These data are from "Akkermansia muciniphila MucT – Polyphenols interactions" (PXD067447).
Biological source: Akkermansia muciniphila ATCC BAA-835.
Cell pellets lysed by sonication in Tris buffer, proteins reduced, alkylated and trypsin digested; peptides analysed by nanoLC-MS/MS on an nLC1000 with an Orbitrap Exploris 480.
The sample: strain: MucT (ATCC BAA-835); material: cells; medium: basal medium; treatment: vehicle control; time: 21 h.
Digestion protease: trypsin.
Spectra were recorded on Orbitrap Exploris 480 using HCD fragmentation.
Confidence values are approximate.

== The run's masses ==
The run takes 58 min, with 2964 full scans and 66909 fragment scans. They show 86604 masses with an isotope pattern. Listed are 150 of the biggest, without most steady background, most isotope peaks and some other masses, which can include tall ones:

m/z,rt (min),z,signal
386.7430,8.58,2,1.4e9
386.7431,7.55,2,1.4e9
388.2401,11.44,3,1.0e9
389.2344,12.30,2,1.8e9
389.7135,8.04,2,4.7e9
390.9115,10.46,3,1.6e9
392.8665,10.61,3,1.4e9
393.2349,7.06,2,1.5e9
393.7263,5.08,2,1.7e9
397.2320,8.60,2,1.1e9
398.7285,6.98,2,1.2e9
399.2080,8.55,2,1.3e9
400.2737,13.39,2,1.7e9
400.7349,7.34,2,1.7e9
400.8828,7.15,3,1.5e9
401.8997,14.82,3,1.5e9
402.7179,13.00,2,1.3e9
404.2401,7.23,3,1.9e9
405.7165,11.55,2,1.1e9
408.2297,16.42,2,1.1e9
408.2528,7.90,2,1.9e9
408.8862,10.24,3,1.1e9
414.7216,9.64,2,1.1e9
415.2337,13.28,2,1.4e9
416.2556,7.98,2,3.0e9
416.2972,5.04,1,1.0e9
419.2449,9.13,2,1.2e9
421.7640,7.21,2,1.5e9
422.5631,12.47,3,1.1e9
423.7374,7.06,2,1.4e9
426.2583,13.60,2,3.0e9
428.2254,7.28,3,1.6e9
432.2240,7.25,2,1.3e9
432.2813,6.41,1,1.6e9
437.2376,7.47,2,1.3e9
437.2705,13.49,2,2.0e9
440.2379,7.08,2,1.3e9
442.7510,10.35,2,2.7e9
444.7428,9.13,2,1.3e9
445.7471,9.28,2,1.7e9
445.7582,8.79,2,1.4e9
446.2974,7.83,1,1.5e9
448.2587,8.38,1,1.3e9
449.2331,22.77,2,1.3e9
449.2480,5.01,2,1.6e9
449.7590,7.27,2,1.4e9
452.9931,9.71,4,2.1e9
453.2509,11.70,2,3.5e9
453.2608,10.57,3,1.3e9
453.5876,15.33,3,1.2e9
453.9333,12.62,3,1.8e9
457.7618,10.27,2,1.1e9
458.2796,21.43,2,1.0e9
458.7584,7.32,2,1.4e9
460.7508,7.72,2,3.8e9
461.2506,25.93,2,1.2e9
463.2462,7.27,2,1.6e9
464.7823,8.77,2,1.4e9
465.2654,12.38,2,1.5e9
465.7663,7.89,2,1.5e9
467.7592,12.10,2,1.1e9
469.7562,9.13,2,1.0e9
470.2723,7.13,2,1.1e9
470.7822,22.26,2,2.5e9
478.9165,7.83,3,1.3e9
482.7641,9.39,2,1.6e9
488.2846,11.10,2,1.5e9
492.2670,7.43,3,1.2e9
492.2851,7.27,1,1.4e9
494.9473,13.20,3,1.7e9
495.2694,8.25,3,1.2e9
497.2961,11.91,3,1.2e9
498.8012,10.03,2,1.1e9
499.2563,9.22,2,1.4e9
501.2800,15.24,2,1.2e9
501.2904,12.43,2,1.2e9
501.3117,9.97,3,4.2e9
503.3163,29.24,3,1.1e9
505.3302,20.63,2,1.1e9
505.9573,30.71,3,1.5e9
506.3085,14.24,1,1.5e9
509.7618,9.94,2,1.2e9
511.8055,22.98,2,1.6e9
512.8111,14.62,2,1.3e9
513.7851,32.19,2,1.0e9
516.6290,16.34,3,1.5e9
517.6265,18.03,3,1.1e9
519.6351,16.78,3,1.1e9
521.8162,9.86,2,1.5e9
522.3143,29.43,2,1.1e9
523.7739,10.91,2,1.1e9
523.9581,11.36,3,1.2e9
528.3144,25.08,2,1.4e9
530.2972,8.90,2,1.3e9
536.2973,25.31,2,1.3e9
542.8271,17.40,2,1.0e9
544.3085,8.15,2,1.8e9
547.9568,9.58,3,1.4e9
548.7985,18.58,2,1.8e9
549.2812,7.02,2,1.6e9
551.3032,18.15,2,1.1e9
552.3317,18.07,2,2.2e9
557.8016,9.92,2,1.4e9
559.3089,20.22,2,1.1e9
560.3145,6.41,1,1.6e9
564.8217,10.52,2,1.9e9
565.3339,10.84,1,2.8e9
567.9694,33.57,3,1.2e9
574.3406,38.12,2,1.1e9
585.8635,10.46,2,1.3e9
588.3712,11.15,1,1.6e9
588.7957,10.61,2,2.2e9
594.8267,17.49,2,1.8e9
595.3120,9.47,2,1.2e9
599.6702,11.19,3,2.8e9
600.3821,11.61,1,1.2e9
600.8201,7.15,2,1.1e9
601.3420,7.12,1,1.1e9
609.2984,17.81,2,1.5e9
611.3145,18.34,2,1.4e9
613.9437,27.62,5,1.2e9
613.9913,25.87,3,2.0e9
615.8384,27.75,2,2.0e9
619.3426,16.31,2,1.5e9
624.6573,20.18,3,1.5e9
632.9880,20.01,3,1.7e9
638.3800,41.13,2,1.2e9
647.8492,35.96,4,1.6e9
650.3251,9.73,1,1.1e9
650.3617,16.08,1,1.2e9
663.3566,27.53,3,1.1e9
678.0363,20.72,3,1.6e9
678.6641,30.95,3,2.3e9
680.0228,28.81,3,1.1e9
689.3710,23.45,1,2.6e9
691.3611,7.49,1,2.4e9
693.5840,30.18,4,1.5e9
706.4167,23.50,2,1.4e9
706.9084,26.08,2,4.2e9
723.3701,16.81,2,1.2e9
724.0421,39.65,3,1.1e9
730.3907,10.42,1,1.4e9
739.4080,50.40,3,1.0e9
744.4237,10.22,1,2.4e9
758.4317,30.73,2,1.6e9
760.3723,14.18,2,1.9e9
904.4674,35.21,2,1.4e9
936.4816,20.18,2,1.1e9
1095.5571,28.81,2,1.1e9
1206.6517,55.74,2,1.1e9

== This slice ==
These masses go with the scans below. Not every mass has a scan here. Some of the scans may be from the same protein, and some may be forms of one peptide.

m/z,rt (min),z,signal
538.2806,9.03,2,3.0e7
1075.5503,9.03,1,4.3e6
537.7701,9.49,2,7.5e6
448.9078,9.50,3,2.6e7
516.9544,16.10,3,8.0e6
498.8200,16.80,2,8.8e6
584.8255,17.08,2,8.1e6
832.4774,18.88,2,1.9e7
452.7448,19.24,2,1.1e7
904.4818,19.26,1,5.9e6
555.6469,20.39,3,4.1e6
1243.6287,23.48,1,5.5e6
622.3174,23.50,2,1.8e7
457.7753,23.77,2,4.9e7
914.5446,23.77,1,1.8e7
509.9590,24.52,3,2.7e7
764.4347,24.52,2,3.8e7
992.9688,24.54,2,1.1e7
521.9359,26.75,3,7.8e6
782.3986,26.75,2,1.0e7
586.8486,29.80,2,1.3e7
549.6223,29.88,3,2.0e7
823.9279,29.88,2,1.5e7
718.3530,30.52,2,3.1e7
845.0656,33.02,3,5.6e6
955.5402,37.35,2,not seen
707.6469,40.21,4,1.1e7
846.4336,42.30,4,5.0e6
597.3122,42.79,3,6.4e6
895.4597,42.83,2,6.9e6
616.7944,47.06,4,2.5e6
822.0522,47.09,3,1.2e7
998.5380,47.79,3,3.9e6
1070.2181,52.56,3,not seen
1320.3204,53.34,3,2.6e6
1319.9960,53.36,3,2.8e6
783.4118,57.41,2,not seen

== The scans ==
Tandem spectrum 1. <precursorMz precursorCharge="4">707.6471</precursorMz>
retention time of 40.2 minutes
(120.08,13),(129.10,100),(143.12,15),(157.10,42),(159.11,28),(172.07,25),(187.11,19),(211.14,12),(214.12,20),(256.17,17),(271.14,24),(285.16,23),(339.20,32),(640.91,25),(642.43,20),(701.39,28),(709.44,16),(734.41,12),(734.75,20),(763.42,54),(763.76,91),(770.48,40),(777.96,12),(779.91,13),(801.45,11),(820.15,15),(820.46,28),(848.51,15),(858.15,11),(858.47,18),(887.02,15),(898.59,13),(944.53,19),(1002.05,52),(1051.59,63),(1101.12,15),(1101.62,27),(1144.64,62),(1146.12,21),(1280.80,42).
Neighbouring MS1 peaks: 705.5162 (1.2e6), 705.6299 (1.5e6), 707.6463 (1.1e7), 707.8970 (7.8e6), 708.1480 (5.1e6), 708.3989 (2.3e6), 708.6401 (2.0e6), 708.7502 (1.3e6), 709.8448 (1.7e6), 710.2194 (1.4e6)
Candidates, best first:
  GVVNGISVVDDFAHHPTAIKQAILGLR [99%]
Protein: UDP-N-acetylmuramate (Amuc_0681, B2UPY3)
What each peak is: 120.08: imm. F, 129.10: a2, 157.10: b2, 159.11: internal SV-CO, 172.07: internal NG, 187.11: internal SV, 214.12: internal VN, 256.17: b3, 271.14: internal VNG, 285.16: internal NGI, 640.91: y12 2+, 642.43: y6, 701.39: y19 3+, 709.44: y13 2+, 734.41: y20 3+, 734.75: y20 3+ M+1, 763.42: y21 3+, 763.76: y21 3+ M+1, 770.48: y7, 777.96: y14 2+, 858.15: y24 3+, 887.02: y16 2+, 898.59: y8, 944.53: y17 2+, 1002.05: y18 2+, 1051.59: y19 2+, 1101.12: y20 2+, 1101.62: y20 2+ M+1, 1144.64: y21 2+, 1280.80: y12

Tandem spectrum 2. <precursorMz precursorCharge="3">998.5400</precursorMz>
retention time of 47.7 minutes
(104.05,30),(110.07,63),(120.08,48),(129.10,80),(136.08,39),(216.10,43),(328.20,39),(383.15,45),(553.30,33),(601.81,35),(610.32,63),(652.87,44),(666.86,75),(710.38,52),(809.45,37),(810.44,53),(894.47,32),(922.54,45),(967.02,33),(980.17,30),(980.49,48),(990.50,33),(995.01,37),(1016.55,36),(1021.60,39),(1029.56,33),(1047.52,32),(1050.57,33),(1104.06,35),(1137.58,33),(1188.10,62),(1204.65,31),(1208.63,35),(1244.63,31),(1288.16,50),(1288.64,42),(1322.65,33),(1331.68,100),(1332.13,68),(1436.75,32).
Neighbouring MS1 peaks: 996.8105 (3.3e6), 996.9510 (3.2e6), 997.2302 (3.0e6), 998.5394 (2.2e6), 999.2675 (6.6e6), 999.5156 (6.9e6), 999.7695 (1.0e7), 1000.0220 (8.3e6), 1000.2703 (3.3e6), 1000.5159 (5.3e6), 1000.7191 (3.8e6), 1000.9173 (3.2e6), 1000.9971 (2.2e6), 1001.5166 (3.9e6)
Candidates, best first:
  KAQPGDVILVMSNGGFEGIHAKLLEALNA picked at isotope +1 [50%]
  KAQPGDVILVMSN[Deamidated]GGFEGIHAKLLEALNA [5%]
The 1 Da shift has two readings: isotope or deamidation.
Protein: UDP-N-acetylmuramate (Amuc_0681, B2UPY3), if the peptide is right
What each peak is for the leading candidate: 104.05: imm. M, 110.07: imm. H, 120.08: imm. F, 328.20: b3, 809.45: b8, 922.54: b9, 1021.60: b10

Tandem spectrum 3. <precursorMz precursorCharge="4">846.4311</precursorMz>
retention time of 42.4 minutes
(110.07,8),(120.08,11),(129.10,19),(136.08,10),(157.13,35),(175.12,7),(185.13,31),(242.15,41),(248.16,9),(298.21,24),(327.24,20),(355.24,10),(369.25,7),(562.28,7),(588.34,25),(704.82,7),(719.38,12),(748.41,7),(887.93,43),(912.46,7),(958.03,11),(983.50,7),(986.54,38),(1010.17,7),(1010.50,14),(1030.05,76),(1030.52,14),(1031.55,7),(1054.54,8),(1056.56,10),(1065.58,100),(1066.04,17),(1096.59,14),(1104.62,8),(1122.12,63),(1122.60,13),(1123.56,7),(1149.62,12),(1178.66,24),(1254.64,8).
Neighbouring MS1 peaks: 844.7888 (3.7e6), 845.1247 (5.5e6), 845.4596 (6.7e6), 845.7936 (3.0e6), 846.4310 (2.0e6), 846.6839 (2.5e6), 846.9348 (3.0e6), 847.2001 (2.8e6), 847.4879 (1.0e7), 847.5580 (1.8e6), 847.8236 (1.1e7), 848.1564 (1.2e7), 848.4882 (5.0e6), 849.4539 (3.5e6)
Candidates, best first:
  AIGLPGNAKAMLEAASLPQDMDDAGLLMPKDTK [90%]
Protein: Catalase (Amuc_2070, B2UPA8)
What each peak is: 129.10: y1-H2O, 157.13: a2, 185.13: b2, 242.15: b3, 248.16: y2, 327.24: a4, 355.24: b4, 588.34: y5, 719.38: y6, 748.41: b16 2+, 887.93: y16 2+, 1010.17: y29 3+, 1010.50: y29 3+ M+1, 1123.56: y21 2+

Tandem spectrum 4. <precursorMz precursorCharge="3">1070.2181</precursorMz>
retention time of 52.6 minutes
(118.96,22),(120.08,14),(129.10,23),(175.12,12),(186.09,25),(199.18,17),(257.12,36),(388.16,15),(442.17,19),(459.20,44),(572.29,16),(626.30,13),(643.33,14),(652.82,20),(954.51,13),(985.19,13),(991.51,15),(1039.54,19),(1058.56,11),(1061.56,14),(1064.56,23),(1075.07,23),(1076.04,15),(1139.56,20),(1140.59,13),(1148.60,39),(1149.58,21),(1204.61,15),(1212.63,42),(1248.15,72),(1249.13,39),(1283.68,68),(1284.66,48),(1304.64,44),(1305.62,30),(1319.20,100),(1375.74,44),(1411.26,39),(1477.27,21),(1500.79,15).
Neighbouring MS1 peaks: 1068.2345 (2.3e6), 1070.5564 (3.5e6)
Candidates, best first:
  NAAMAIAAAQFAGLNVKQLADSMSRFEGVAR [90%]
Protein: UDP-N-acetylmuramate (Amuc_0681, B2UPY3)
What each peak is: 120.08: imm. F, 175.12: y1, 186.09: b2, 257.12: b3, 388.16: b4, 442.17: b5-NH3, 459.20: b5, 572.29: b6, 626.30: b7-NH3, 643.33: b7, 954.51: y17 2+, 1039.54: y19 2+, 1075.07: y20 2+, 1139.56: y10, 1148.60: y21 2+, 1212.63: y22 2+, 1248.15: y23 2+, 1283.68: y24 2+, 1284.66: b14-NH3, 1319.20: y25 2+, 1375.74: y26 2+, 1411.26: y27 2+

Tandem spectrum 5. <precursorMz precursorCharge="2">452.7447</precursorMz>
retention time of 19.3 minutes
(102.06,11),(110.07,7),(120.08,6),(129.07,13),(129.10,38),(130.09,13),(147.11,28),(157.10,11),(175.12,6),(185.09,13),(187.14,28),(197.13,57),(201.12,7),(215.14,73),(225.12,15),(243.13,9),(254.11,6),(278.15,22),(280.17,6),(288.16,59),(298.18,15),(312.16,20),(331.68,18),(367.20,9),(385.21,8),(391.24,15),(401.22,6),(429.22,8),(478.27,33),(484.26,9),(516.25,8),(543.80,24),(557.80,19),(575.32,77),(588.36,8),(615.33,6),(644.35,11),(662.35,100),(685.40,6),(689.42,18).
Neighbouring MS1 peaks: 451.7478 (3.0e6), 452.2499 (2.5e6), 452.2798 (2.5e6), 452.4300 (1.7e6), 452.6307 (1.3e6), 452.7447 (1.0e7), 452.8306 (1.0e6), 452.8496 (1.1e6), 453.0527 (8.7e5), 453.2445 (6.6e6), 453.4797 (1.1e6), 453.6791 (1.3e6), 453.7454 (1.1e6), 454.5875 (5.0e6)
Candidates, best first:
  EISPSLMK [99%]
Protein: Carbohydrate-selective porin OprB (Amuc_2127, B2UPQ8)
What each peak is: 102.06: a1, 129.10: y1-H2O, 130.09: y1-NH3, 147.11: y1, 157.10: internal SP-CO, 185.09: internal SP, 201.12: internal IS, 215.14: a2, 225.12: b2-H2O, 243.13: b2, 278.15: y2, 280.17: internal ISP-H2O, 288.16: y5 2+, 298.18: internal ISP, 312.16: b3-H2O, 331.68: y6 2+, 385.21: internal ISPS, 391.24: y3, 429.22: internal PSLM, 478.27: y4, 575.32: y5, 644.35: y6-H2O, 662.35: y6

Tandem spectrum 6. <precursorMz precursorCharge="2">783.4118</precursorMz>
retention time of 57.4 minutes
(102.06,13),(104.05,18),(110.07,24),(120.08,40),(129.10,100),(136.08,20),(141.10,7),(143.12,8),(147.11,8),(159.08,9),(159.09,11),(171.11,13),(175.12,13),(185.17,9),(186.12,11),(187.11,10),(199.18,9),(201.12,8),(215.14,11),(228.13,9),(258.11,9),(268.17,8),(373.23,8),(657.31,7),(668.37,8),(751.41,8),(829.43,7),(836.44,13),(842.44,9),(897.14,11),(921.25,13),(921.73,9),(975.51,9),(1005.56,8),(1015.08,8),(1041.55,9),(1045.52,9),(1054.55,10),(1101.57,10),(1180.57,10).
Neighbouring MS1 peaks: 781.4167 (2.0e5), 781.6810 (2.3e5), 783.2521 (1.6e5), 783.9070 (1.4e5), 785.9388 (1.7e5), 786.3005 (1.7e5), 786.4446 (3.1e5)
Candidates, best first: unidentified

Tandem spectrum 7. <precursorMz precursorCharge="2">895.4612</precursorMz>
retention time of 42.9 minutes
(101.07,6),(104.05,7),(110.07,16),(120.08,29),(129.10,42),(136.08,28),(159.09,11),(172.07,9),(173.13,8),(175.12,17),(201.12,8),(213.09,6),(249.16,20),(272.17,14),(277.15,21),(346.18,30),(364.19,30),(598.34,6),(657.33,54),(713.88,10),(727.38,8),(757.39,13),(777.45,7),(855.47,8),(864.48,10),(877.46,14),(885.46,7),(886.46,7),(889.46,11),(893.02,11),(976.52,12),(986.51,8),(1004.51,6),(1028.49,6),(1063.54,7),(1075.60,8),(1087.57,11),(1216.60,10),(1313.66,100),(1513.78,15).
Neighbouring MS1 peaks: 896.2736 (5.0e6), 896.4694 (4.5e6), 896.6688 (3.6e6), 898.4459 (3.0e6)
Candidates, best first:
  YLSLPETMKEYFLR [99%]
Protein: UDP-N-acetylmuramate (Amuc_0681, B2UPY3)
What each peak is: 104.05: imm. M, 120.08: imm. F, 136.08: imm. Y, 173.13: internal LS-CO, 175.12: y1, 201.12: internal LS, 249.16: a2, 277.15: b2, 346.18: b3-H2O, 364.19: b3, 598.34: y4, 657.33: y10 2+, 713.88: y11 2+, 727.38: y5, 757.39: y12 2+, 855.47: y6, 886.46: precursor-H2O 2+, 986.51: y7, 1063.54: b9, 1087.57: y8, 1216.60: y9, 1313.66: y10, 1513.78: y12

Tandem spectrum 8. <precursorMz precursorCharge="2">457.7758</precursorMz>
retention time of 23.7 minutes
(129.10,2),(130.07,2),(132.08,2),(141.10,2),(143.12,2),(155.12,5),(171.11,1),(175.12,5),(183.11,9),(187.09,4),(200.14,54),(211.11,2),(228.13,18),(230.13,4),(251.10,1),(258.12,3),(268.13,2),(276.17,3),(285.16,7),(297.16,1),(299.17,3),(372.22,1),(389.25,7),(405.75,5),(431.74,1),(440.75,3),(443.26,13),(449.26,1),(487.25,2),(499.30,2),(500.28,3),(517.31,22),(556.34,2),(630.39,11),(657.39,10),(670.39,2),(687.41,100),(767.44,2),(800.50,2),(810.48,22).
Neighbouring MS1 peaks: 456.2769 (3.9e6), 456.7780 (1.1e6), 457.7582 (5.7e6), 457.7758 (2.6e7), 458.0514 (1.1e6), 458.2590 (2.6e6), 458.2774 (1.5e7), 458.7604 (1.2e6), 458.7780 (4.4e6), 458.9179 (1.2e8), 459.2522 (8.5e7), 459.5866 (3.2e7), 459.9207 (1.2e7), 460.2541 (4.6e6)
Candidates, best first:
  NLGIQLTR [99%]
Protein: Catalase (Amuc_2070, B2UPA8)
What each peak is: 143.12: internal LG-CO, 171.11: internal LG, 175.12: y1, 200.14: a2, 211.11: b2-NH3, 228.13: b2, 268.13: b3-NH3, 276.17: y2, 285.16: b3, 299.17: internal GIQ, 372.22: y3-NH3, 389.25: y3, 449.26: precursor-NH3 2+, 499.30: y4-H2O, 500.28: y4-NH3, 517.31: y4, 630.39: y5, 670.39: y6-NH3, 687.41: y6, 800.50: y7

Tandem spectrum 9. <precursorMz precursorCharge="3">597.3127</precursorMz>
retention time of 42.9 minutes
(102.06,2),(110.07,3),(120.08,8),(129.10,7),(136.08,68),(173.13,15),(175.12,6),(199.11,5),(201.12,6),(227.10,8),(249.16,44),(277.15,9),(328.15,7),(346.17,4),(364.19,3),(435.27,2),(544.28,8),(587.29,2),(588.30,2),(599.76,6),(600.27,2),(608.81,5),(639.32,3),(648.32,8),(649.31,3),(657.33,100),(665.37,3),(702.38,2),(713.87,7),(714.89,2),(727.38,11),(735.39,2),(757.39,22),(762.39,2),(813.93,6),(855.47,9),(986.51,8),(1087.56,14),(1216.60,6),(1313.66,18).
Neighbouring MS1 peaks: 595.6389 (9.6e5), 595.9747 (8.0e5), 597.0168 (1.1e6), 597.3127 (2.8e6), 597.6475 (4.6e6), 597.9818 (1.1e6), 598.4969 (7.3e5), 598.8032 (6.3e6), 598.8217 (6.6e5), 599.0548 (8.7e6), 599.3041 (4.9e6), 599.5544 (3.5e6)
Same neutral mass as scan 7, in a different charge state and at about the same time. The peaks in common include scan 7's y6, y7, y8, y9, y10, y10 2+, y11 2+ and y12 2+.
Candidates, best first:
  YLSLPETMKEYFLR [99%]
Protein: UDP-N-acetylmuramate (Amuc_0681, B2UPY3)
What each peak is: 102.06: imm. E, 120.08: imm. F, 136.08: imm. Y, 173.13: internal LS-CO, 175.12: y1, 199.11: internal PE-CO, 201.12: internal LS, 227.10: internal PE, 249.16: a2, 277.15: b2, 328.15: internal PET, 346.17: b3-H2O, 364.19: b3, 435.27: y3, 544.28: y8 2+, 587.29: internal PETMK, 608.81: y9 2+, 648.32: y10-H2O 2+, 657.33: y10 2+, 713.87: y11 2+, 727.38: y5, 757.39: y12 2+, 813.93: y13 2+, 855.47: y6, 986.51: y7, 1087.56: y8, 1216.60: y9, 1313.66: y10

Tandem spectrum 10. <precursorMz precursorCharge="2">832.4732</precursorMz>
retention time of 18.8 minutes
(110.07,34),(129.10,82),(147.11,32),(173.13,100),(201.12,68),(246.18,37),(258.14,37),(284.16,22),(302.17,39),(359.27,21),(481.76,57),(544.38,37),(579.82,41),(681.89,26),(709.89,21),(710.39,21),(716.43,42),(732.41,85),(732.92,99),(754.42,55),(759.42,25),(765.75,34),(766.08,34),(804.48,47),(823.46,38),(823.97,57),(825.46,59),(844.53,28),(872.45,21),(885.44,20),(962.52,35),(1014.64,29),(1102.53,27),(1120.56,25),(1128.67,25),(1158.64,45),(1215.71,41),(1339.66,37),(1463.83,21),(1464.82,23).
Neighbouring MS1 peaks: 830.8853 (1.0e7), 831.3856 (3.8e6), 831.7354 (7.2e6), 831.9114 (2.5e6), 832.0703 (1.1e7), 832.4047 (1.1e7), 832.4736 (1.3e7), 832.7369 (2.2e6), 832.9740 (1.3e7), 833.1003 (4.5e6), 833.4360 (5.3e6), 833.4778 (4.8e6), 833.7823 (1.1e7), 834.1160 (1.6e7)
Candidates, best first:
  TVTFSNGLKGDGKLVK [99%]
Protein: Outer membrane autotransporter barrel domain protein (Amuc_1283, B2URM3)
What each peak is: 129.10: y1-H2O, 147.11: y1, 173.13: a2, 201.12: b2, 246.18: y2, 284.16: b3-H2O, 302.17: b3, 359.27: y3, 544.38: y5, 681.89: y13 2+, 709.89: b14 2+, 710.39: b14 2+ M+1, 716.43: y7, 732.41: y14 2+, 732.92: y14 2+ M+1, 759.42: b15 2+, 823.46: precursor-H2O 2+, 823.97: precursor-H2O 2+ M+1, 844.53: y8, 1014.64: y10, 1120.56: b11, 1128.67: y11, 1215.71: y12, 1463.83: y14, 1464.82: y14 M+1
Likely interfering peptide: SDQRPLSTPGTGAAPVHAGSLPQPR [z=3] - 754.42: y7, 825.46: y8, 885.44: b8, 962.52: y9, 1158.64: y11, 1339.66: b14

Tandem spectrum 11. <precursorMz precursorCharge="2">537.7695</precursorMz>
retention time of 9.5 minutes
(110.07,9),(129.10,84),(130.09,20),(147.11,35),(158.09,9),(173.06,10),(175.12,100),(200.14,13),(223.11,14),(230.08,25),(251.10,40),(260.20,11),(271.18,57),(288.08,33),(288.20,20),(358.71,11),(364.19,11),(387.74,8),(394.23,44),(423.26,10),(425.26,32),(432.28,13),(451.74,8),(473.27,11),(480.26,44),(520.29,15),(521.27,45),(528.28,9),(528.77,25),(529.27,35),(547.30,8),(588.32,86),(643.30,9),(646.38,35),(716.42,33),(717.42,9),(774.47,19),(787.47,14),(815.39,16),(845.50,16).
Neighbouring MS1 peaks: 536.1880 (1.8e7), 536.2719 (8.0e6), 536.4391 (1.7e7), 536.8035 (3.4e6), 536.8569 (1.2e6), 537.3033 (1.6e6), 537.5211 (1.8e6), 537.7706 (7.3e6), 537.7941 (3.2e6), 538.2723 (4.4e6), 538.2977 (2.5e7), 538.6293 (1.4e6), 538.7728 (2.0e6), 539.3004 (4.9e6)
Candidates, best first:
  DGDAKYHLR [99%]
Protein: Catalase (Amuc_2070, B2UPA8)
What each peak is: 110.07: imm. H, 158.09: y1-NH3, 173.06: b2, 175.12: y1, 200.14: internal AK, 271.18: y2-NH3, 288.08: b3, 288.20: y2, 358.71: y5 2+, 394.23: y6 2+, 425.26: y3, 451.74: y7 2+, 480.26: y8 2+, 588.32: y4, 716.42: y5

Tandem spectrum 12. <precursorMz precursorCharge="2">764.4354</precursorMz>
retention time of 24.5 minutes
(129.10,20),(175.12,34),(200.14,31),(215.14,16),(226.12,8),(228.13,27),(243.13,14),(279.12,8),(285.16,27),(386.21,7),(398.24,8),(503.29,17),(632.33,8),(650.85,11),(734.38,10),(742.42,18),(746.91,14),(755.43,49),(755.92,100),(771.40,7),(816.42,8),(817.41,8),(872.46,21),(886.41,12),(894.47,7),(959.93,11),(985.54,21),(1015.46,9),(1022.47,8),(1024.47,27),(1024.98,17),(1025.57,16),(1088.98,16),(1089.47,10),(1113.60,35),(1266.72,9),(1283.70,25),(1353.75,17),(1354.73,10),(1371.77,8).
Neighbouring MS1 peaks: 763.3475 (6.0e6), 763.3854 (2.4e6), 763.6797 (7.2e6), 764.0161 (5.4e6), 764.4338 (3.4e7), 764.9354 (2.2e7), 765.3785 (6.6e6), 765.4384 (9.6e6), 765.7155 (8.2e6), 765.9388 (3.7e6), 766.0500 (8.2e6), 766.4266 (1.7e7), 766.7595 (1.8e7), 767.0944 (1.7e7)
Compared with scan 8, the neutral mass is about 613.32 Da heavier. Recurring here: that scan's b2, b3 and y1.
Candidates, best first:
  NLGIQLTREQLSR [99%]
Protein: Catalase (Amuc_2070, B2UPA8)
What each peak is: 175.12: y1, 200.14: a2, 215.14: internal LT, 228.13: b2, 285.16: b3, 386.21: y6-NH3 2+, 398.24: b4, 503.29: y4, 632.33: y5, 755.43: precursor-H2O 2+, 755.92: precursor-NH3 2+, 771.40: y6-NH3, 872.46: y7-NH3, 985.54: y8-NH3, 1025.57: b9, 1113.60: y9-NH3, 1266.72: b11, 1283.70: y11-NH3, 1353.75: b12

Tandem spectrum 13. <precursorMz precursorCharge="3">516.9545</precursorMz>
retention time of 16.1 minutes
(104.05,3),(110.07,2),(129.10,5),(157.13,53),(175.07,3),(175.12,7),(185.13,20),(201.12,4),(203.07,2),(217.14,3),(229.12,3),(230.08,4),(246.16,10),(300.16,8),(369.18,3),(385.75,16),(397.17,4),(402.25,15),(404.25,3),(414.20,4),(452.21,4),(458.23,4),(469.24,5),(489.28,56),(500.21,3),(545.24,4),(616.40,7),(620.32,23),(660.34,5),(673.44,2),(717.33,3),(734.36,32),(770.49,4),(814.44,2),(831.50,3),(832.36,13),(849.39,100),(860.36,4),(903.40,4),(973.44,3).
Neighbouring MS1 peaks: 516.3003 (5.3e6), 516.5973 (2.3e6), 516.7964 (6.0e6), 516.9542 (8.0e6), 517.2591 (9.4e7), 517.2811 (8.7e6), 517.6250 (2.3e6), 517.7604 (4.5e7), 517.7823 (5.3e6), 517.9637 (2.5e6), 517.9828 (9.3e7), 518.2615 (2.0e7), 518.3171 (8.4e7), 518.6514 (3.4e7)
Candidates, best first: no peptide assigned

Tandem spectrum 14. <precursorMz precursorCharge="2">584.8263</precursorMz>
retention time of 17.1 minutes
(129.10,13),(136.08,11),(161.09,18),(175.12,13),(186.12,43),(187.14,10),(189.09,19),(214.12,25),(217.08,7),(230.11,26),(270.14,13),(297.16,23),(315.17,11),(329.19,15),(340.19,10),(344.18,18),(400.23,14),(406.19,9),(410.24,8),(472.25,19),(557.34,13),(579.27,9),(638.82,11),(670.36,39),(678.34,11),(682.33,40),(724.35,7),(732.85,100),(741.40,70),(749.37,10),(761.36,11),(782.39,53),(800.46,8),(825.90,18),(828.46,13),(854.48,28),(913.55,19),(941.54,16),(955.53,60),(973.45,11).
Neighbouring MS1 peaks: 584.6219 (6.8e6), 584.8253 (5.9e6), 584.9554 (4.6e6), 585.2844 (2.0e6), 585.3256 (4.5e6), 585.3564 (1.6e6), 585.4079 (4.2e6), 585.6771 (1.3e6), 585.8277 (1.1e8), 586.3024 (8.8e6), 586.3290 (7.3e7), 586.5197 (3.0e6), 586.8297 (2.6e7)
Candidates, best first:
  NVTIAGNVAPGR [99%]
Protein: Outer membrane autotransporter barrel domain protein (Amuc_1283, B2URM3)
What each peak is: 175.12: y1, 186.12: a2, 214.12: b2, 297.16: b3-H2O, 315.17: b3, 329.19: y3, 400.23: y4, 410.24: b4-H2O, 741.40: y8, 854.48: y9, 955.53: y10

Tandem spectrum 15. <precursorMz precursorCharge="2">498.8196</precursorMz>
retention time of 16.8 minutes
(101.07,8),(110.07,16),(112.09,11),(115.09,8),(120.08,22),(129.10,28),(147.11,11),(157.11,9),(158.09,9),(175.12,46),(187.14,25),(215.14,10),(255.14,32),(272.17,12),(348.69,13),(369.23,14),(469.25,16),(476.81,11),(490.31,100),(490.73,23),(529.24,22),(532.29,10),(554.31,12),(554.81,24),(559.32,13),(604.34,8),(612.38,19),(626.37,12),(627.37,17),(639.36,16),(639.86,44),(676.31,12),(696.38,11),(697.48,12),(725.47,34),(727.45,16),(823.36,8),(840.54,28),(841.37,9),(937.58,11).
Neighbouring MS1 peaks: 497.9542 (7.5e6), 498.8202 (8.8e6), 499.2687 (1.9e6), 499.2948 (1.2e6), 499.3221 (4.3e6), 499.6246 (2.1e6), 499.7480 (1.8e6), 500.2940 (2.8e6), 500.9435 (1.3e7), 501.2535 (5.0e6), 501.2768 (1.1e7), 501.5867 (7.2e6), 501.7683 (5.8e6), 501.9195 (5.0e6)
Candidates, best first:
  RLTQIIPR [99%]
Protein: UDP-N-acetylmuramate (Amuc_0681, B2UPY3)
What each peak is: 101.07: imm. Q, 112.09: imm. R-NH3, 157.11: y1-H2O, 158.09: y1-NH3, 175.12: y1, 255.14: y2-NH3, 272.17: y2, 490.31: precursor-NH3 2+, 612.38: b5, 725.47: b6, 727.45: y6, 840.54: y7

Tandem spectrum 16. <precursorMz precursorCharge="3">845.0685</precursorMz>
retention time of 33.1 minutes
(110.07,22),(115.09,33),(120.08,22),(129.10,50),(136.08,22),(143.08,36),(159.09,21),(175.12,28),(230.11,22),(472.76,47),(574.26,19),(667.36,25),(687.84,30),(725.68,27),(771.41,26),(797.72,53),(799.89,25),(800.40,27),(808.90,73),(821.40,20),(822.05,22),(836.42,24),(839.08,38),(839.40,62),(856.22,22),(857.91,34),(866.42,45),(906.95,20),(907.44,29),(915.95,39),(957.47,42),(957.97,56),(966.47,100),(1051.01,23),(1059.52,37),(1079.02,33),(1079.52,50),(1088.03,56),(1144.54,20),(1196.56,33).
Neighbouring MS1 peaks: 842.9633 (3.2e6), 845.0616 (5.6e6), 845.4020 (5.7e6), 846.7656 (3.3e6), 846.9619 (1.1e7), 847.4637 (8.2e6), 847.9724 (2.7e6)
Candidates, best first:
  AASEGWTVDIESPMDRAERWAR [99%]
Protein: Binding-protein-dependent transport systems inner membrane component (Amuc_1855, B2UN58)
What each peak is: 115.09: a2, 143.08: b2, 159.09: imm. W, 175.12: y1, 230.11: b3, 472.76: y7 2+, 687.84: y11 2+, 799.89: y13-H2O 2+, 800.40: y13-NH3 2+, 808.90: y13 2+, 839.40: precursor-NH3 3+, 857.91: y14-NH3 2+, 866.42: y14 2+, 906.95: y15-H2O 2+, 907.44: y15-NH3 2+, 915.95: y15 2+, 957.47: y16-H2O 2+, 957.97: y16-NH3 2+, 966.47: y16 2+, 1051.01: y17-NH3 2+, 1059.52: y17 2+, 1079.02: y18-H2O 2+, 1079.52: y18-NH3 2+, 1088.03: y18 2+, 1144.54: b20 2+

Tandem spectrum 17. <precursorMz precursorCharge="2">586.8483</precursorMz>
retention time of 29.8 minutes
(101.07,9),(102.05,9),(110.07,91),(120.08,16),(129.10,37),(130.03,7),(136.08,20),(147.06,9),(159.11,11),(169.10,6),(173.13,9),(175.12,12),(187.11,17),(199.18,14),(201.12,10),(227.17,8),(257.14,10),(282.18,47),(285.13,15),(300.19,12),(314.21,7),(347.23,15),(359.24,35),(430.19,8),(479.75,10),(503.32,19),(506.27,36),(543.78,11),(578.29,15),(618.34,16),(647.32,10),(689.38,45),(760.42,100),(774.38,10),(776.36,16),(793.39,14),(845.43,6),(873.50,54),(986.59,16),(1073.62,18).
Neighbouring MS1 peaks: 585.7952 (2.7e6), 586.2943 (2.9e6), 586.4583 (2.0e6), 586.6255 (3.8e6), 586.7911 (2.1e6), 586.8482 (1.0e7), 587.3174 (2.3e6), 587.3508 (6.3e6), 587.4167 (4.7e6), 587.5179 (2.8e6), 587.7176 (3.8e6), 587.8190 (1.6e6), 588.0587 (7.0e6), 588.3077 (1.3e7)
Candidates, best first:
  VSLLAADGVSLK [99%]
Protein: Catalase (Amuc_2070, B2UPA8)
What each peak is: 129.10: y1-H2O, 159.11: a2, 169.10: b2-H2O, 173.13: internal SL-CO, 187.11: b2, 199.18: internal LL-CO, 201.12: internal SL, 227.17: internal LL, 282.18: b3-H2O, 300.19: b3, 314.21: internal SLL, 347.23: y3, 503.32: y5, 618.34: y6, 689.38: y7, 760.42: y8, 873.50: y9, 986.59: y10, 1073.62: y11

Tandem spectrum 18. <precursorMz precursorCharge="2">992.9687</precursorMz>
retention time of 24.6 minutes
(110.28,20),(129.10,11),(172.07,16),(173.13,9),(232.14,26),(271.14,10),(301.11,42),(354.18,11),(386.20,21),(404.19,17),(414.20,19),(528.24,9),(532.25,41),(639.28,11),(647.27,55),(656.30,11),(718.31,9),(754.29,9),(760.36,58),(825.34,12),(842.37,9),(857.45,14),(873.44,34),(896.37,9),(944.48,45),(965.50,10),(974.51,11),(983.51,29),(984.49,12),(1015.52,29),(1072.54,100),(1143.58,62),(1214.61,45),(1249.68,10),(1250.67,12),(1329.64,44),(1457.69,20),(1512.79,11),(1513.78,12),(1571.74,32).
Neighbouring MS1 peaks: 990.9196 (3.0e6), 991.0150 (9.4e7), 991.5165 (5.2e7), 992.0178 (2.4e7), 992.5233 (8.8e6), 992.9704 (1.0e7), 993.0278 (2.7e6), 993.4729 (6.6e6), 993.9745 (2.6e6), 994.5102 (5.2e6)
Candidates, best first:
  ADNINQDAAGAAIIDQGDGR [99%]
Protein: Outer membrane autotransporter barrel domain protein (Amuc_1283, B2URM3)
What each peak is: 232.14: y2, 271.14: internal AAGA, 301.11: b3, 386.20: a4, 404.19: y4, 414.20: b4, 528.24: b5, 532.25: y5, 639.28: b6-NH3, 647.27: y6, 656.30: b6, 754.29: b7-NH3, 760.36: y7, 825.34: b8-NH3, 842.37: b8, 873.44: y8, 896.37: b9-NH3, 944.48: y9, 1015.52: y10, 1072.54: y11, 1143.58: y12, 1214.61: y13, 1329.64: y14, 1457.69: y15, 1571.74: y16

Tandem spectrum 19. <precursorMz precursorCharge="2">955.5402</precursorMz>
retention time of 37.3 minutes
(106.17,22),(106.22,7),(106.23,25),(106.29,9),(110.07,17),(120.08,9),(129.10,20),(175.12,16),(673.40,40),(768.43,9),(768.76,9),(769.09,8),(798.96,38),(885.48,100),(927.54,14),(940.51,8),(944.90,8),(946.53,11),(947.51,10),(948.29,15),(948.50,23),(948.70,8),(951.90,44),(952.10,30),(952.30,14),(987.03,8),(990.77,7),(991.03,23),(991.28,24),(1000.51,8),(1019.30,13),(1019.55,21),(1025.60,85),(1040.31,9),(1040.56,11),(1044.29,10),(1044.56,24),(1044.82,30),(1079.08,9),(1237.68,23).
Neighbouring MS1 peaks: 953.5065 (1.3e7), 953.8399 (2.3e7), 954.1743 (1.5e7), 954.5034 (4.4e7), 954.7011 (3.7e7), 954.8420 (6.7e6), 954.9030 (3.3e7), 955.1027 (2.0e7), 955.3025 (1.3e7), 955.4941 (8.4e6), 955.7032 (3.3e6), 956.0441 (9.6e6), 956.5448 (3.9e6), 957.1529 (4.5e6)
Candidates, best first:
  VVDLLTRIDPDLASGVAR [90%]
Protein: Catalase (Amuc_2070, B2UPA8)
What each peak is: 175.12: y1, 673.40: y7, 798.96: y15 2+, 885.48: y9, 946.53: precursor-H2O 2+, 1000.51: y10, 1025.60: b9, 1237.68: b11

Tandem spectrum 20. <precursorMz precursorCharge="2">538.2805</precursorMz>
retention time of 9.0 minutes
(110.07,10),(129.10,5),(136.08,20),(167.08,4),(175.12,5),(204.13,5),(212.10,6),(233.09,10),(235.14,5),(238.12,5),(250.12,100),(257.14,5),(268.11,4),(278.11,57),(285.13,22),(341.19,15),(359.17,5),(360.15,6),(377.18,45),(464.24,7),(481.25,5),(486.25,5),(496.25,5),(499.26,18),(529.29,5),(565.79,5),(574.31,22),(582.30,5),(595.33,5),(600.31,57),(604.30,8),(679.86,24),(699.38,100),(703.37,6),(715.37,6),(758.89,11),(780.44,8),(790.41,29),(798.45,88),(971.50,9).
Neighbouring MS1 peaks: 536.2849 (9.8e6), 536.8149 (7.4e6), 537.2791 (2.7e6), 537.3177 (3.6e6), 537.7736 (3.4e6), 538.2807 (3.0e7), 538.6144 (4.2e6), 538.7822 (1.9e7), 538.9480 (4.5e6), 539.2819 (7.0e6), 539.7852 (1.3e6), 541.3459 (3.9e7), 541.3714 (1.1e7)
Candidates, best first:
  NYVVTGTHGK [99%]
Protein: UDP-N-acetylmuramate (Amuc_0681, B2UPY3)
What each peak is: 110.07: imm. H, 129.10: y1-H2O, 136.08: imm. Y, 204.13: y2, 250.12: a2, 278.11: b2, 341.19: y3, 359.17: b3-H2O, 360.15: b3-NH3, 377.18: b3, 499.26: y5, 582.30: y6-H2O, 600.31: y6, 699.38: y7, 780.44: y8-H2O, 798.45: y8

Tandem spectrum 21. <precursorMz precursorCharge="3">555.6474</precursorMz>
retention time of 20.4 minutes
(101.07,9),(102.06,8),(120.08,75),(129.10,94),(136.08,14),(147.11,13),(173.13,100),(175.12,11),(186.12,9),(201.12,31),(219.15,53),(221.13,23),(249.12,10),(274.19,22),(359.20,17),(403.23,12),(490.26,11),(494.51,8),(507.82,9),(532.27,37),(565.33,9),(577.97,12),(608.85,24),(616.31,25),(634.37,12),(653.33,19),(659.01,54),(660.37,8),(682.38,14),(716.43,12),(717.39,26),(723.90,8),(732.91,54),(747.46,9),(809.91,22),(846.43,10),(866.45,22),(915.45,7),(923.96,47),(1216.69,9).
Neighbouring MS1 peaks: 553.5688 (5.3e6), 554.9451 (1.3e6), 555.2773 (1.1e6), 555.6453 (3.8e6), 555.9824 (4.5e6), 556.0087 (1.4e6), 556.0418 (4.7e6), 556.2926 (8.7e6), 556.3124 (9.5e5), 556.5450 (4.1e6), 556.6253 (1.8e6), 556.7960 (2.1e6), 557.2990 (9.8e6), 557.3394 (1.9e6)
Against scan 10, the neutral mass is about 0.99 Da heavier. The peaks in common include that scan's b2, y1 and y7. Moved by the same mass, divided by the ion's charge: scan 10's y12 to 1216.69, y13 2+ to 682.38, y14 2+ to 732.91.
Candidates, best first:
  TVTFSN[Deamidated]GLKGDGKLVK [90%]
Protein: Outer membrane autotransporter barrel domain protein (Amuc_1283, B2URM3)
What each peak is: 120.08: imm. F, 129.10: y1-H2O, 147.11: y1, 173.13: a2, 201.12: b2, 507.82: y10 2+, 565.33: y11 2+, 608.85: y12 2+, 682.38: y13 2+, 716.43: y7, 723.90: y14-H2O 2+, 732.91: y14 2+, 1216.69: y12

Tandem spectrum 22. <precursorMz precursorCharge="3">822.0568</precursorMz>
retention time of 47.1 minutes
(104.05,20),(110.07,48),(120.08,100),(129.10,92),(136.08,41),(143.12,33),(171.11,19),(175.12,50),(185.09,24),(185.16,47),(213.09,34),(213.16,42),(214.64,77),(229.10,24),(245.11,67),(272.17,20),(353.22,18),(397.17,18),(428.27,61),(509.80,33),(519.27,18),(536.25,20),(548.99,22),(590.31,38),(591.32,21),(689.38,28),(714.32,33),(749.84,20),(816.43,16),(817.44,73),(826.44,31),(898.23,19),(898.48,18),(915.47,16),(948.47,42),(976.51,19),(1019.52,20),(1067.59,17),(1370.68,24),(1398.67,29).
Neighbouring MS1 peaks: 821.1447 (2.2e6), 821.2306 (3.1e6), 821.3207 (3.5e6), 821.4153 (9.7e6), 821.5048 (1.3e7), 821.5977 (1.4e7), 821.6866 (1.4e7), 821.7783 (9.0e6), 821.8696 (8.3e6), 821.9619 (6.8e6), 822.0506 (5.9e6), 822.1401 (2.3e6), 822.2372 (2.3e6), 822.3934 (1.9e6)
Candidates, best first:
  MNSHFHFLGICGTAMGAVAAAMAR [90%]
Protein: UDP-N-acetylmuramate (Amuc_0681, B2UPY3)
What each peak is: 104.05: imm. M, 110.07: imm. H, 120.08: imm. F, 175.12: y1, 519.27: y5, 536.25: b9 2+, 590.31: y6, 689.38: y7, 714.32: b13-H2O 2+, 749.84: b14-H2O 2+, 817.44: y9, 948.47: y10, 1019.52: y11

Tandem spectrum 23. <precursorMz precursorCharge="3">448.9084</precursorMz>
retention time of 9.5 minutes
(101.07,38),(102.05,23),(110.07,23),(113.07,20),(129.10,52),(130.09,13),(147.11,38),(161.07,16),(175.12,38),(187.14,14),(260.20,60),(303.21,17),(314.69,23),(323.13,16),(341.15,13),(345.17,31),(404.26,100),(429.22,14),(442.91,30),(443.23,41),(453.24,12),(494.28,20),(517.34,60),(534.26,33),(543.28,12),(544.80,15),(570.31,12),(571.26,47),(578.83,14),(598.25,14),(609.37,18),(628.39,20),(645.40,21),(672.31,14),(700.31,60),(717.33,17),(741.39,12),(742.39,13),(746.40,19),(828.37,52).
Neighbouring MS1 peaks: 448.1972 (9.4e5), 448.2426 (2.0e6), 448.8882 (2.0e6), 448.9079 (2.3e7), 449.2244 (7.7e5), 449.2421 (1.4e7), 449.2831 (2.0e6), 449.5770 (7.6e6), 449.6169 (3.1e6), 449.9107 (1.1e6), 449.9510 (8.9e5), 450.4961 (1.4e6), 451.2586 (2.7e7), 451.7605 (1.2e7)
Candidates, best first:
  GMRPEEQITKR [99%]
Protein: Carbohydrate-selective porin OprB (Amuc_2127, B2UPQ8)
What each peak is: 101.07: imm. Q, 102.05: imm. E, 161.07: a2, 175.12: y1, 303.21: y2, 314.69: y5-NH3 2+, 345.17: b3, 404.26: y3, 442.91: precursor-H2O 3+, 443.23: precursor-NH3 3+, 517.34: y4, 570.31: y9-NH3 2+, 571.26: b5, 578.83: y9 2+, 645.40: y5, 672.31: a6, 700.31: b6, 828.37: b7

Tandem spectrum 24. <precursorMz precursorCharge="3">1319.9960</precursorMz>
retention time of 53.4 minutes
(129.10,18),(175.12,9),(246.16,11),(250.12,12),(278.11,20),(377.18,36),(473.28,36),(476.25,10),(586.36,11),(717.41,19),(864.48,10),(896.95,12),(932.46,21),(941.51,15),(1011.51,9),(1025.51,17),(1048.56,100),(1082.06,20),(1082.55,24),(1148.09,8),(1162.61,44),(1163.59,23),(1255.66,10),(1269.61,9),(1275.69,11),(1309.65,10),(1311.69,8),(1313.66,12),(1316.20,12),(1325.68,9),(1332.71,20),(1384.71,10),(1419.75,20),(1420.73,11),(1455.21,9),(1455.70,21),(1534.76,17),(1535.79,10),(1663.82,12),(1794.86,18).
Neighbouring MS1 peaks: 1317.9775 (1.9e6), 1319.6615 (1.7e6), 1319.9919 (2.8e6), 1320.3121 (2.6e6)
Candidates, best first:
  NYVVTGTHGKTTTTSMLAWLMEDSGLNPSFMIGGIAR picked at isotope +1 [90%]
Protein: UDP-N-acetylmuramate (Amuc_0681, B2UPY3)
What each peak is: 175.12: y1, 246.16: y2, 250.12: a2, 278.11: b2, 377.18: b3, 473.28: y5, 476.25: b4, 586.36: y6, 717.41: y7, 864.48: y8, 896.95: b17 2+, 932.46: b18 2+, 1025.51: b19 2+, 1048.56: y10, 1082.06: b20 2+, 1162.61: y11, 1269.61: b23 2+, 1275.69: y12, 1313.66: precursor-H2O 3+, 1332.71: y13, 1419.75: y14, 1455.21: b27 2+, 1455.70: b27 2+ M+1, 1534.76: y15, 1663.82: y16, 1794.86: y17

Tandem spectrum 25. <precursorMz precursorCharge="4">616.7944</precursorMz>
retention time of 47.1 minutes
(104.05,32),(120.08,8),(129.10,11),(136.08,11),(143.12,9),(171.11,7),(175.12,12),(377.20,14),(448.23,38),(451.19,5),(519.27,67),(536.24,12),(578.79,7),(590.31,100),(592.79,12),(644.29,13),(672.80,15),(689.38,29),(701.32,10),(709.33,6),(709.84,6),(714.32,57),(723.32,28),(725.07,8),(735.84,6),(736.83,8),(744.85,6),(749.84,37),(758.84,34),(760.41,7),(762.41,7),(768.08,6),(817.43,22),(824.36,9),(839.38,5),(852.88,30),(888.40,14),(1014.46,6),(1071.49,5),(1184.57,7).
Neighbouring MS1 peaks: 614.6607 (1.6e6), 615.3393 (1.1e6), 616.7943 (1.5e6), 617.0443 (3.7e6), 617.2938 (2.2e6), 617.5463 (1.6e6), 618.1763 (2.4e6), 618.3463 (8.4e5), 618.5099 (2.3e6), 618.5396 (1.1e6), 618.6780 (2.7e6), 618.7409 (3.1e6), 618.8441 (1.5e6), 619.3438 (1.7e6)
The same neutral mass as scan 22, in a different charge state and at about the same time. Shared peaks include that scan's b9 2+, y1, y5, y6, y7 and y9.
Candidates, best first:
  MNSHFHFLGICGTAMGAVAAAMAR [99%]
Protein: UDP-N-acetylmuramate (Amuc_0681, B2UPY3)
What each peak is: 104.05: imm. M, 120.08: imm. F, 143.12: internal LG-CO, 171.11: internal LG, 175.12: y1, 377.20: y3, 448.23: y4, 451.19: b7 2+, 519.27: y5, 536.24: b9 2+, 590.31: y6, 592.79: b10 2+, 644.29: b11 2+, 672.80: b12 2+, 689.38: y7, 714.32: b13-H2O 2+, 723.32: b13 2+, 749.84: b14-H2O 2+, 758.84: b14 2+, 760.41: y8, 817.43: y9, 824.36: b15 2+, 852.88: b16 2+, 888.40: b17 2+, 1014.46: b8, 1071.49: b9, 1184.57: b10

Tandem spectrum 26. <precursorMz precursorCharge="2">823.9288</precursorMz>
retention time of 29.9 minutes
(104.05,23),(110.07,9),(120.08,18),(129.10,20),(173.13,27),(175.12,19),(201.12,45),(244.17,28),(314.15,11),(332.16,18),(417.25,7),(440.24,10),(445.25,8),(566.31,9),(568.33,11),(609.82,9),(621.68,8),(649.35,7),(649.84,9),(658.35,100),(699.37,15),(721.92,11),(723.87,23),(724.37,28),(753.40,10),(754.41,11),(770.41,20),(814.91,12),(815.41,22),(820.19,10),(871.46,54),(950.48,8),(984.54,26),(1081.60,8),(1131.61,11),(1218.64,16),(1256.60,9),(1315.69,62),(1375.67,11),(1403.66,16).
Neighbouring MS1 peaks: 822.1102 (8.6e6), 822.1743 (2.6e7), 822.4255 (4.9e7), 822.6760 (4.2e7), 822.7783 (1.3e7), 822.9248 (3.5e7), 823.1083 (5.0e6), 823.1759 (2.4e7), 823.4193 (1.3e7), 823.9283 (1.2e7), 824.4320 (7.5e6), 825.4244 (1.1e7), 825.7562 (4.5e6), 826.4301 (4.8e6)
Candidates, best first:
  SLMPSFITAMKQHR [99%]
Protein: Catalase (Amuc_2070, B2UPA8)
What each peak is: 104.05: imm. M, 110.07: imm. H, 120.08: imm. F, 173.13: a2, 175.12: y1, 201.12: b2, 314.15: b3-H2O, 332.16: b3, 440.24: y3, 445.25: internal PSFI, 566.31: y9 2+, 568.33: y4, 609.82: y10 2+, 649.35: y11-H2O 2+, 649.84: y11-NH3 2+, 658.35: y11 2+, 699.37: y5, 723.87: y12 2+, 724.37: y12 2+ M+1, 770.41: y6, 815.41: precursor-NH3 2+, 871.46: y7, 984.54: y8, 1131.61: y9, 1218.64: y10, 1315.69: y11

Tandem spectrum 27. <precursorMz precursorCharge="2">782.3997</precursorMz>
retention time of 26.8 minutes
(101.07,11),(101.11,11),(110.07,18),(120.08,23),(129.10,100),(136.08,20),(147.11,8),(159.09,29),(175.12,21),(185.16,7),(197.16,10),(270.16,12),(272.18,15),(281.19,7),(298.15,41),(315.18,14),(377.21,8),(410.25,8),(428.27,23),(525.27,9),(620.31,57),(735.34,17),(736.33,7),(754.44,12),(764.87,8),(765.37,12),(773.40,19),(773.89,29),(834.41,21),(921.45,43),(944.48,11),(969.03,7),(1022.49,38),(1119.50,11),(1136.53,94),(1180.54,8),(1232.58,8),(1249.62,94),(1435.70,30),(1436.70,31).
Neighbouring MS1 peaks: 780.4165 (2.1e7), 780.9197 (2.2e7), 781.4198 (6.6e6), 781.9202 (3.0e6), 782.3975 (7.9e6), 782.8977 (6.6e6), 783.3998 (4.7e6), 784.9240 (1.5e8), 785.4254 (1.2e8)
Candidates, best first:
  KWINTSVDGWTTR [99%]
Protein: Outer membrane autotransporter barrel domain protein (Amuc_1283, B2URM3)
What each peak is: 101.11: a1, 159.09: imm. W, 175.12: y1, 298.15: b2-NH3, 315.18: b2, 428.27: b3, 620.31: y5, 735.34: y6, 773.89: precursor-NH3 2+, 834.41: y7, 921.45: y8, 944.48: b8, 1022.49: y9, 1119.50: y10-NH3, 1136.53: y10, 1232.58: y11-NH3, 1249.62: y11, 1435.70: y12, 1436.70: y12 M+1

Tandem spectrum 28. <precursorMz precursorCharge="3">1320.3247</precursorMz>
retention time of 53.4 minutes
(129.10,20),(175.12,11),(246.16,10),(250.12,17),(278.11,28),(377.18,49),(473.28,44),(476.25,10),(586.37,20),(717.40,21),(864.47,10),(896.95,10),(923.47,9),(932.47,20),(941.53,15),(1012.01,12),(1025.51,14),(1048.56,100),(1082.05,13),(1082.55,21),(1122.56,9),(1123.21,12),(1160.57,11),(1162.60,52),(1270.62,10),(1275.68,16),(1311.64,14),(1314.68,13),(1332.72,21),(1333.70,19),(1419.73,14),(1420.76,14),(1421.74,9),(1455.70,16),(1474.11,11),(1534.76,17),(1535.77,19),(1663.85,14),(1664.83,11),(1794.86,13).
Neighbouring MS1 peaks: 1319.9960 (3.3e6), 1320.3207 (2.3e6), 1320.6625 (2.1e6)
Candidates, best first:
  NYVVTGTHGKTTTTSMLAWLMEDSGLNPSFMIGGIAR picked at isotope +2 [99%]
Protein: UDP-N-acetylmuramate (Amuc_0681, B2UPY3)
What each peak is: 175.12: y1, 246.16: y2, 250.12: a2, 278.11: b2, 377.18: b3, 473.28: y5, 476.25: b4, 586.37: y6, 717.40: y7, 864.47: y8, 896.95: b17 2+, 923.47: b18-H2O 2+, 932.47: b18 2+, 1025.51: b19 2+, 1048.56: y10, 1082.05: b20 2+, 1082.55: b20 2+ M+1, 1162.60: y11, 1275.68: y12, 1314.68: y13-H2O, 1332.72: y13, 1419.73: y14, 1534.76: y15, 1535.77: y15 M+1, 1794.86: y17

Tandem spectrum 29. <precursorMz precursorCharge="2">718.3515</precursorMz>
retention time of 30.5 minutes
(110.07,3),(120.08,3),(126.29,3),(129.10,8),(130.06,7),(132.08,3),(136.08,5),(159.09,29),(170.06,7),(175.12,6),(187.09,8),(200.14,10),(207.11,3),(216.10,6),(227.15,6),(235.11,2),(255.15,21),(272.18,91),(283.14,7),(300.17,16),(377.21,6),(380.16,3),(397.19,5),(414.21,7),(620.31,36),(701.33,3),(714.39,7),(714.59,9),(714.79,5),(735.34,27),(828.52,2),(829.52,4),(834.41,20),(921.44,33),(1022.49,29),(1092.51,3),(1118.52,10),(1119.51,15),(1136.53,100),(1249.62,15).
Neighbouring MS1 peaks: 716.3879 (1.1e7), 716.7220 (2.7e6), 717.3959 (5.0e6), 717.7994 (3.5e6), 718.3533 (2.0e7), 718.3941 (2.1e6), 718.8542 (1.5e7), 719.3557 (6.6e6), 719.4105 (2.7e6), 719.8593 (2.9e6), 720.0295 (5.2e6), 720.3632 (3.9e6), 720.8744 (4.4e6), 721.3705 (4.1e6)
Compared with scan 27, the neutral mass is about 128.10 Da lighter. Shared peaks include that scan's y1, y5, y6, y7, y8, y9, y10 and y11. Shifted by that mass: that scan's b3 to 300.17 (b2 here).
Candidates, best first:
  WINTSVDGWTTR [99%]
Protein: Outer membrane autotransporter barrel domain protein (Amuc_1283, B2URM3)
What each peak is: 159.09: imm. W, 175.12: y1, 216.10: internal NT, 272.18: a2, 300.17: b2, 377.21: y3, 397.19: b3-NH3, 414.21: b3, 620.31: y5, 735.34: y6, 834.41: y7, 921.44: y8, 1022.49: y9, 1118.52: y10-H2O, 1119.51: y10-NH3, 1136.53: y10, 1249.62: y11

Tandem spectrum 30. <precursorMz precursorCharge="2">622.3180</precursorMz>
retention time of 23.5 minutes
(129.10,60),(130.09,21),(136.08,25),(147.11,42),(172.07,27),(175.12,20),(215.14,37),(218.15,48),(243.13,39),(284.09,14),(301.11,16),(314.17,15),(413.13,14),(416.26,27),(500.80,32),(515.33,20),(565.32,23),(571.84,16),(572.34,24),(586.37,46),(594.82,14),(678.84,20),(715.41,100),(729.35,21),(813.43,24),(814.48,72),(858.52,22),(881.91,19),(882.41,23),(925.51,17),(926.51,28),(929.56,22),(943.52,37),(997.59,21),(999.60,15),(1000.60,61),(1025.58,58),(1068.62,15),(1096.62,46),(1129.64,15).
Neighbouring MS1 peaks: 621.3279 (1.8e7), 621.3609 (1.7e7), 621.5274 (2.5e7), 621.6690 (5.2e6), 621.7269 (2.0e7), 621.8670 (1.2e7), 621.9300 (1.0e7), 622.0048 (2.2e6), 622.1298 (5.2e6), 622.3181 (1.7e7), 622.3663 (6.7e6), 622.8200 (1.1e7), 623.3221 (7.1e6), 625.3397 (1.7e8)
Candidates, best first:
  GNEEVEAVLQR [99%]
Protein: UDP-N-acetylmuramate (Amuc_0681, B2UPY3)
What each peak is: 172.07: b2, 175.12: y1, 284.09: b3-NH3, 301.11: b3, 413.13: b4-NH3, 416.26: y3, 515.33: y4, 586.37: y5, 715.41: y6, 814.48: y7, 925.51: y8-H2O, 943.52: y8

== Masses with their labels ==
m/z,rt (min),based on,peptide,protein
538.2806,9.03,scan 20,NYVVTGTHGK,UDP-N-acetylmuramate (B2UPY3)
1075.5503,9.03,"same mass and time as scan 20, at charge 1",NYVVTGTHGK,UDP-N-acetylmuramate (B2UPY3)
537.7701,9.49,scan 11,DGDAKYHLR,Catalase (B2UPA8)
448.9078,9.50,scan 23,GMRPEEQITKR,Carbohydrate-selective porin OprB (B2UPQ8)
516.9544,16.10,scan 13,no label,-
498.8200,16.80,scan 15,RLTQIIPR,UDP-N-acetylmuramate (B2UPY3)
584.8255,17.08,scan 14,NVTIAGNVAPGR,Outer membrane autotransporter barrel domain protein (B2URM3)
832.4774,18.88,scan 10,TVTFSNGLKGDGKLVK,Outer membrane autotransporter barrel domain protein (B2URM3)
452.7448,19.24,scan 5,EISPSLMK,Carbohydrate-selective porin OprB (B2UPQ8)
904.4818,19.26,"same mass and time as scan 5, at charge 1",EISPSLMK,Carbohydrate-selective porin OprB (B2UPQ8)
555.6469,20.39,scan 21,TVTFSN[Deamidated]GLKGDGKLVK,Outer membrane autotransporter barrel domain protein (B2URM3)
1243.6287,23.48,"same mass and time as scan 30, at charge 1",GNEEVEAVLQR,UDP-N-acetylmuramate (B2UPY3)
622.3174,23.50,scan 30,GNEEVEAVLQR,UDP-N-acetylmuramate (B2UPY3)
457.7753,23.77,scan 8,NLGIQLTR,Catalase (B2UPA8)
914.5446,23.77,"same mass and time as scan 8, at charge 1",NLGIQLTR,Catalase (B2UPA8)
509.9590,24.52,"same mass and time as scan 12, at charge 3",NLGIQLTREQLSR,Catalase (B2UPA8)
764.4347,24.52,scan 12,NLGIQLTREQLSR,Catalase (B2UPA8)
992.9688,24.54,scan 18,ADNINQDAAGAAIIDQGDGR,Outer membrane autotransporter barrel domain protein (B2URM3)
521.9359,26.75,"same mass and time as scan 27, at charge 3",KWINTSVDGWTTR,Outer membrane autotransporter barrel domain protein (B2URM3)
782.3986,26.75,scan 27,KWINTSVDGWTTR,Outer membrane autotransporter barrel domain protein (B2URM3)
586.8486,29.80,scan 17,VSLLAADGVSLK,Catalase (B2UPA8)
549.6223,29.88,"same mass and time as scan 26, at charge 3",SLMPSFITAMKQHR,Catalase (B2UPA8)
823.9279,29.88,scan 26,SLMPSFITAMKQHR,Catalase (B2UPA8)
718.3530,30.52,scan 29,WINTSVDGWTTR,Outer membrane autotransporter barrel domain protein (B2URM3)
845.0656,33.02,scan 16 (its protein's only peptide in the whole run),AASEGWTVDIESPMDRAERWAR,Binding-protein-dependent transport systems inner membrane component (B2UN58) (rests on one peptide)
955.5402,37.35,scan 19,VVDLLTRIDPDLASGVAR,Catalase (B2UPA8)
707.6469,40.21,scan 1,GVVNGISVVDDFAHHPTAIKQAILGLR,UDP-N-acetylmuramate (B2UPY3)
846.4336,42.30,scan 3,AIGLPGNAKAMLEAASLPQDMDDAGLLMPKDTK,Catalase (B2UPA8)
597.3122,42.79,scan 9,YLSLPETMKEYFLR,UDP-N-acetylmuramate (B2UPY3)
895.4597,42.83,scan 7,YLSLPETMKEYFLR,UDP-N-acetylmuramate (B2UPY3)
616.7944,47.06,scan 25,MNSHFHFLGICGTAMGAVAAAMAR,UDP-N-acetylmuramate (B2UPY3)
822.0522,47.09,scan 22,MNSHFHFLGICGTAMGAVAAAMAR,UDP-N-acetylmuramate (B2UPY3)
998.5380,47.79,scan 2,KAQPGDVILVMSNGGFEGIHAKLLEALNA picked at isotope +1 (uncertain),"UDP-N-acetylmuramate (B2UPY3), if the peptide is right"
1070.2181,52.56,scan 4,NAAMAIAAAQFAGLNVKQLADSMSRFEGVAR,UDP-N-acetylmuramate (B2UPY3)
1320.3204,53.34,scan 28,NYVVTGTHGKTTTTSMLAWLMEDSGLNPSFMIGGIAR picked at isotope +2,UDP-N-acetylmuramate (B2UPY3)
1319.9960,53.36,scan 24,NYVVTGTHGKTTTTSMLAWLMEDSGLNPSFMIGGIAR picked at isotope +1,UDP-N-acetylmuramate (B2UPY3)
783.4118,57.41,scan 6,no label,-

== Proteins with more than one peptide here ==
- Scans 1, 4, 7, 9, 15, 20, 22, 24, 25, 28 and 30: 8 peptides of UDP-N-acetylmuramate (Amuc_0681, B2UPY3). These scans cover residues 1-24, 76-86, 90-103, 107-143, 208-215, 283-313 and 319-345 of its 460 residues. Scan 2 may belong here too.
- Scans 3, 8, 11, 12, 17, 19 and 26: 7 peptides of Catalase (Amuc_2070, B2UPA8). These scans cover residues 539-569, 599-610, 676-684 and 692-738 of its 751 residues.
- Scans 5 and 23: 2 peptides of Carbohydrate-selective porin OprB (Amuc_2127, B2UPQ8). These scans cover residues 52-70 of its 494 residues.
- Scans 10, 14, 18, 21, 27 and 29: 5 peptides of Outer membrane autotransporter barrel domain protein (Amuc_1283, B2URM3). These scans cover residues 773-788, 1013-1024, 1521-1533 and 2091-2110 of its 3015 residues.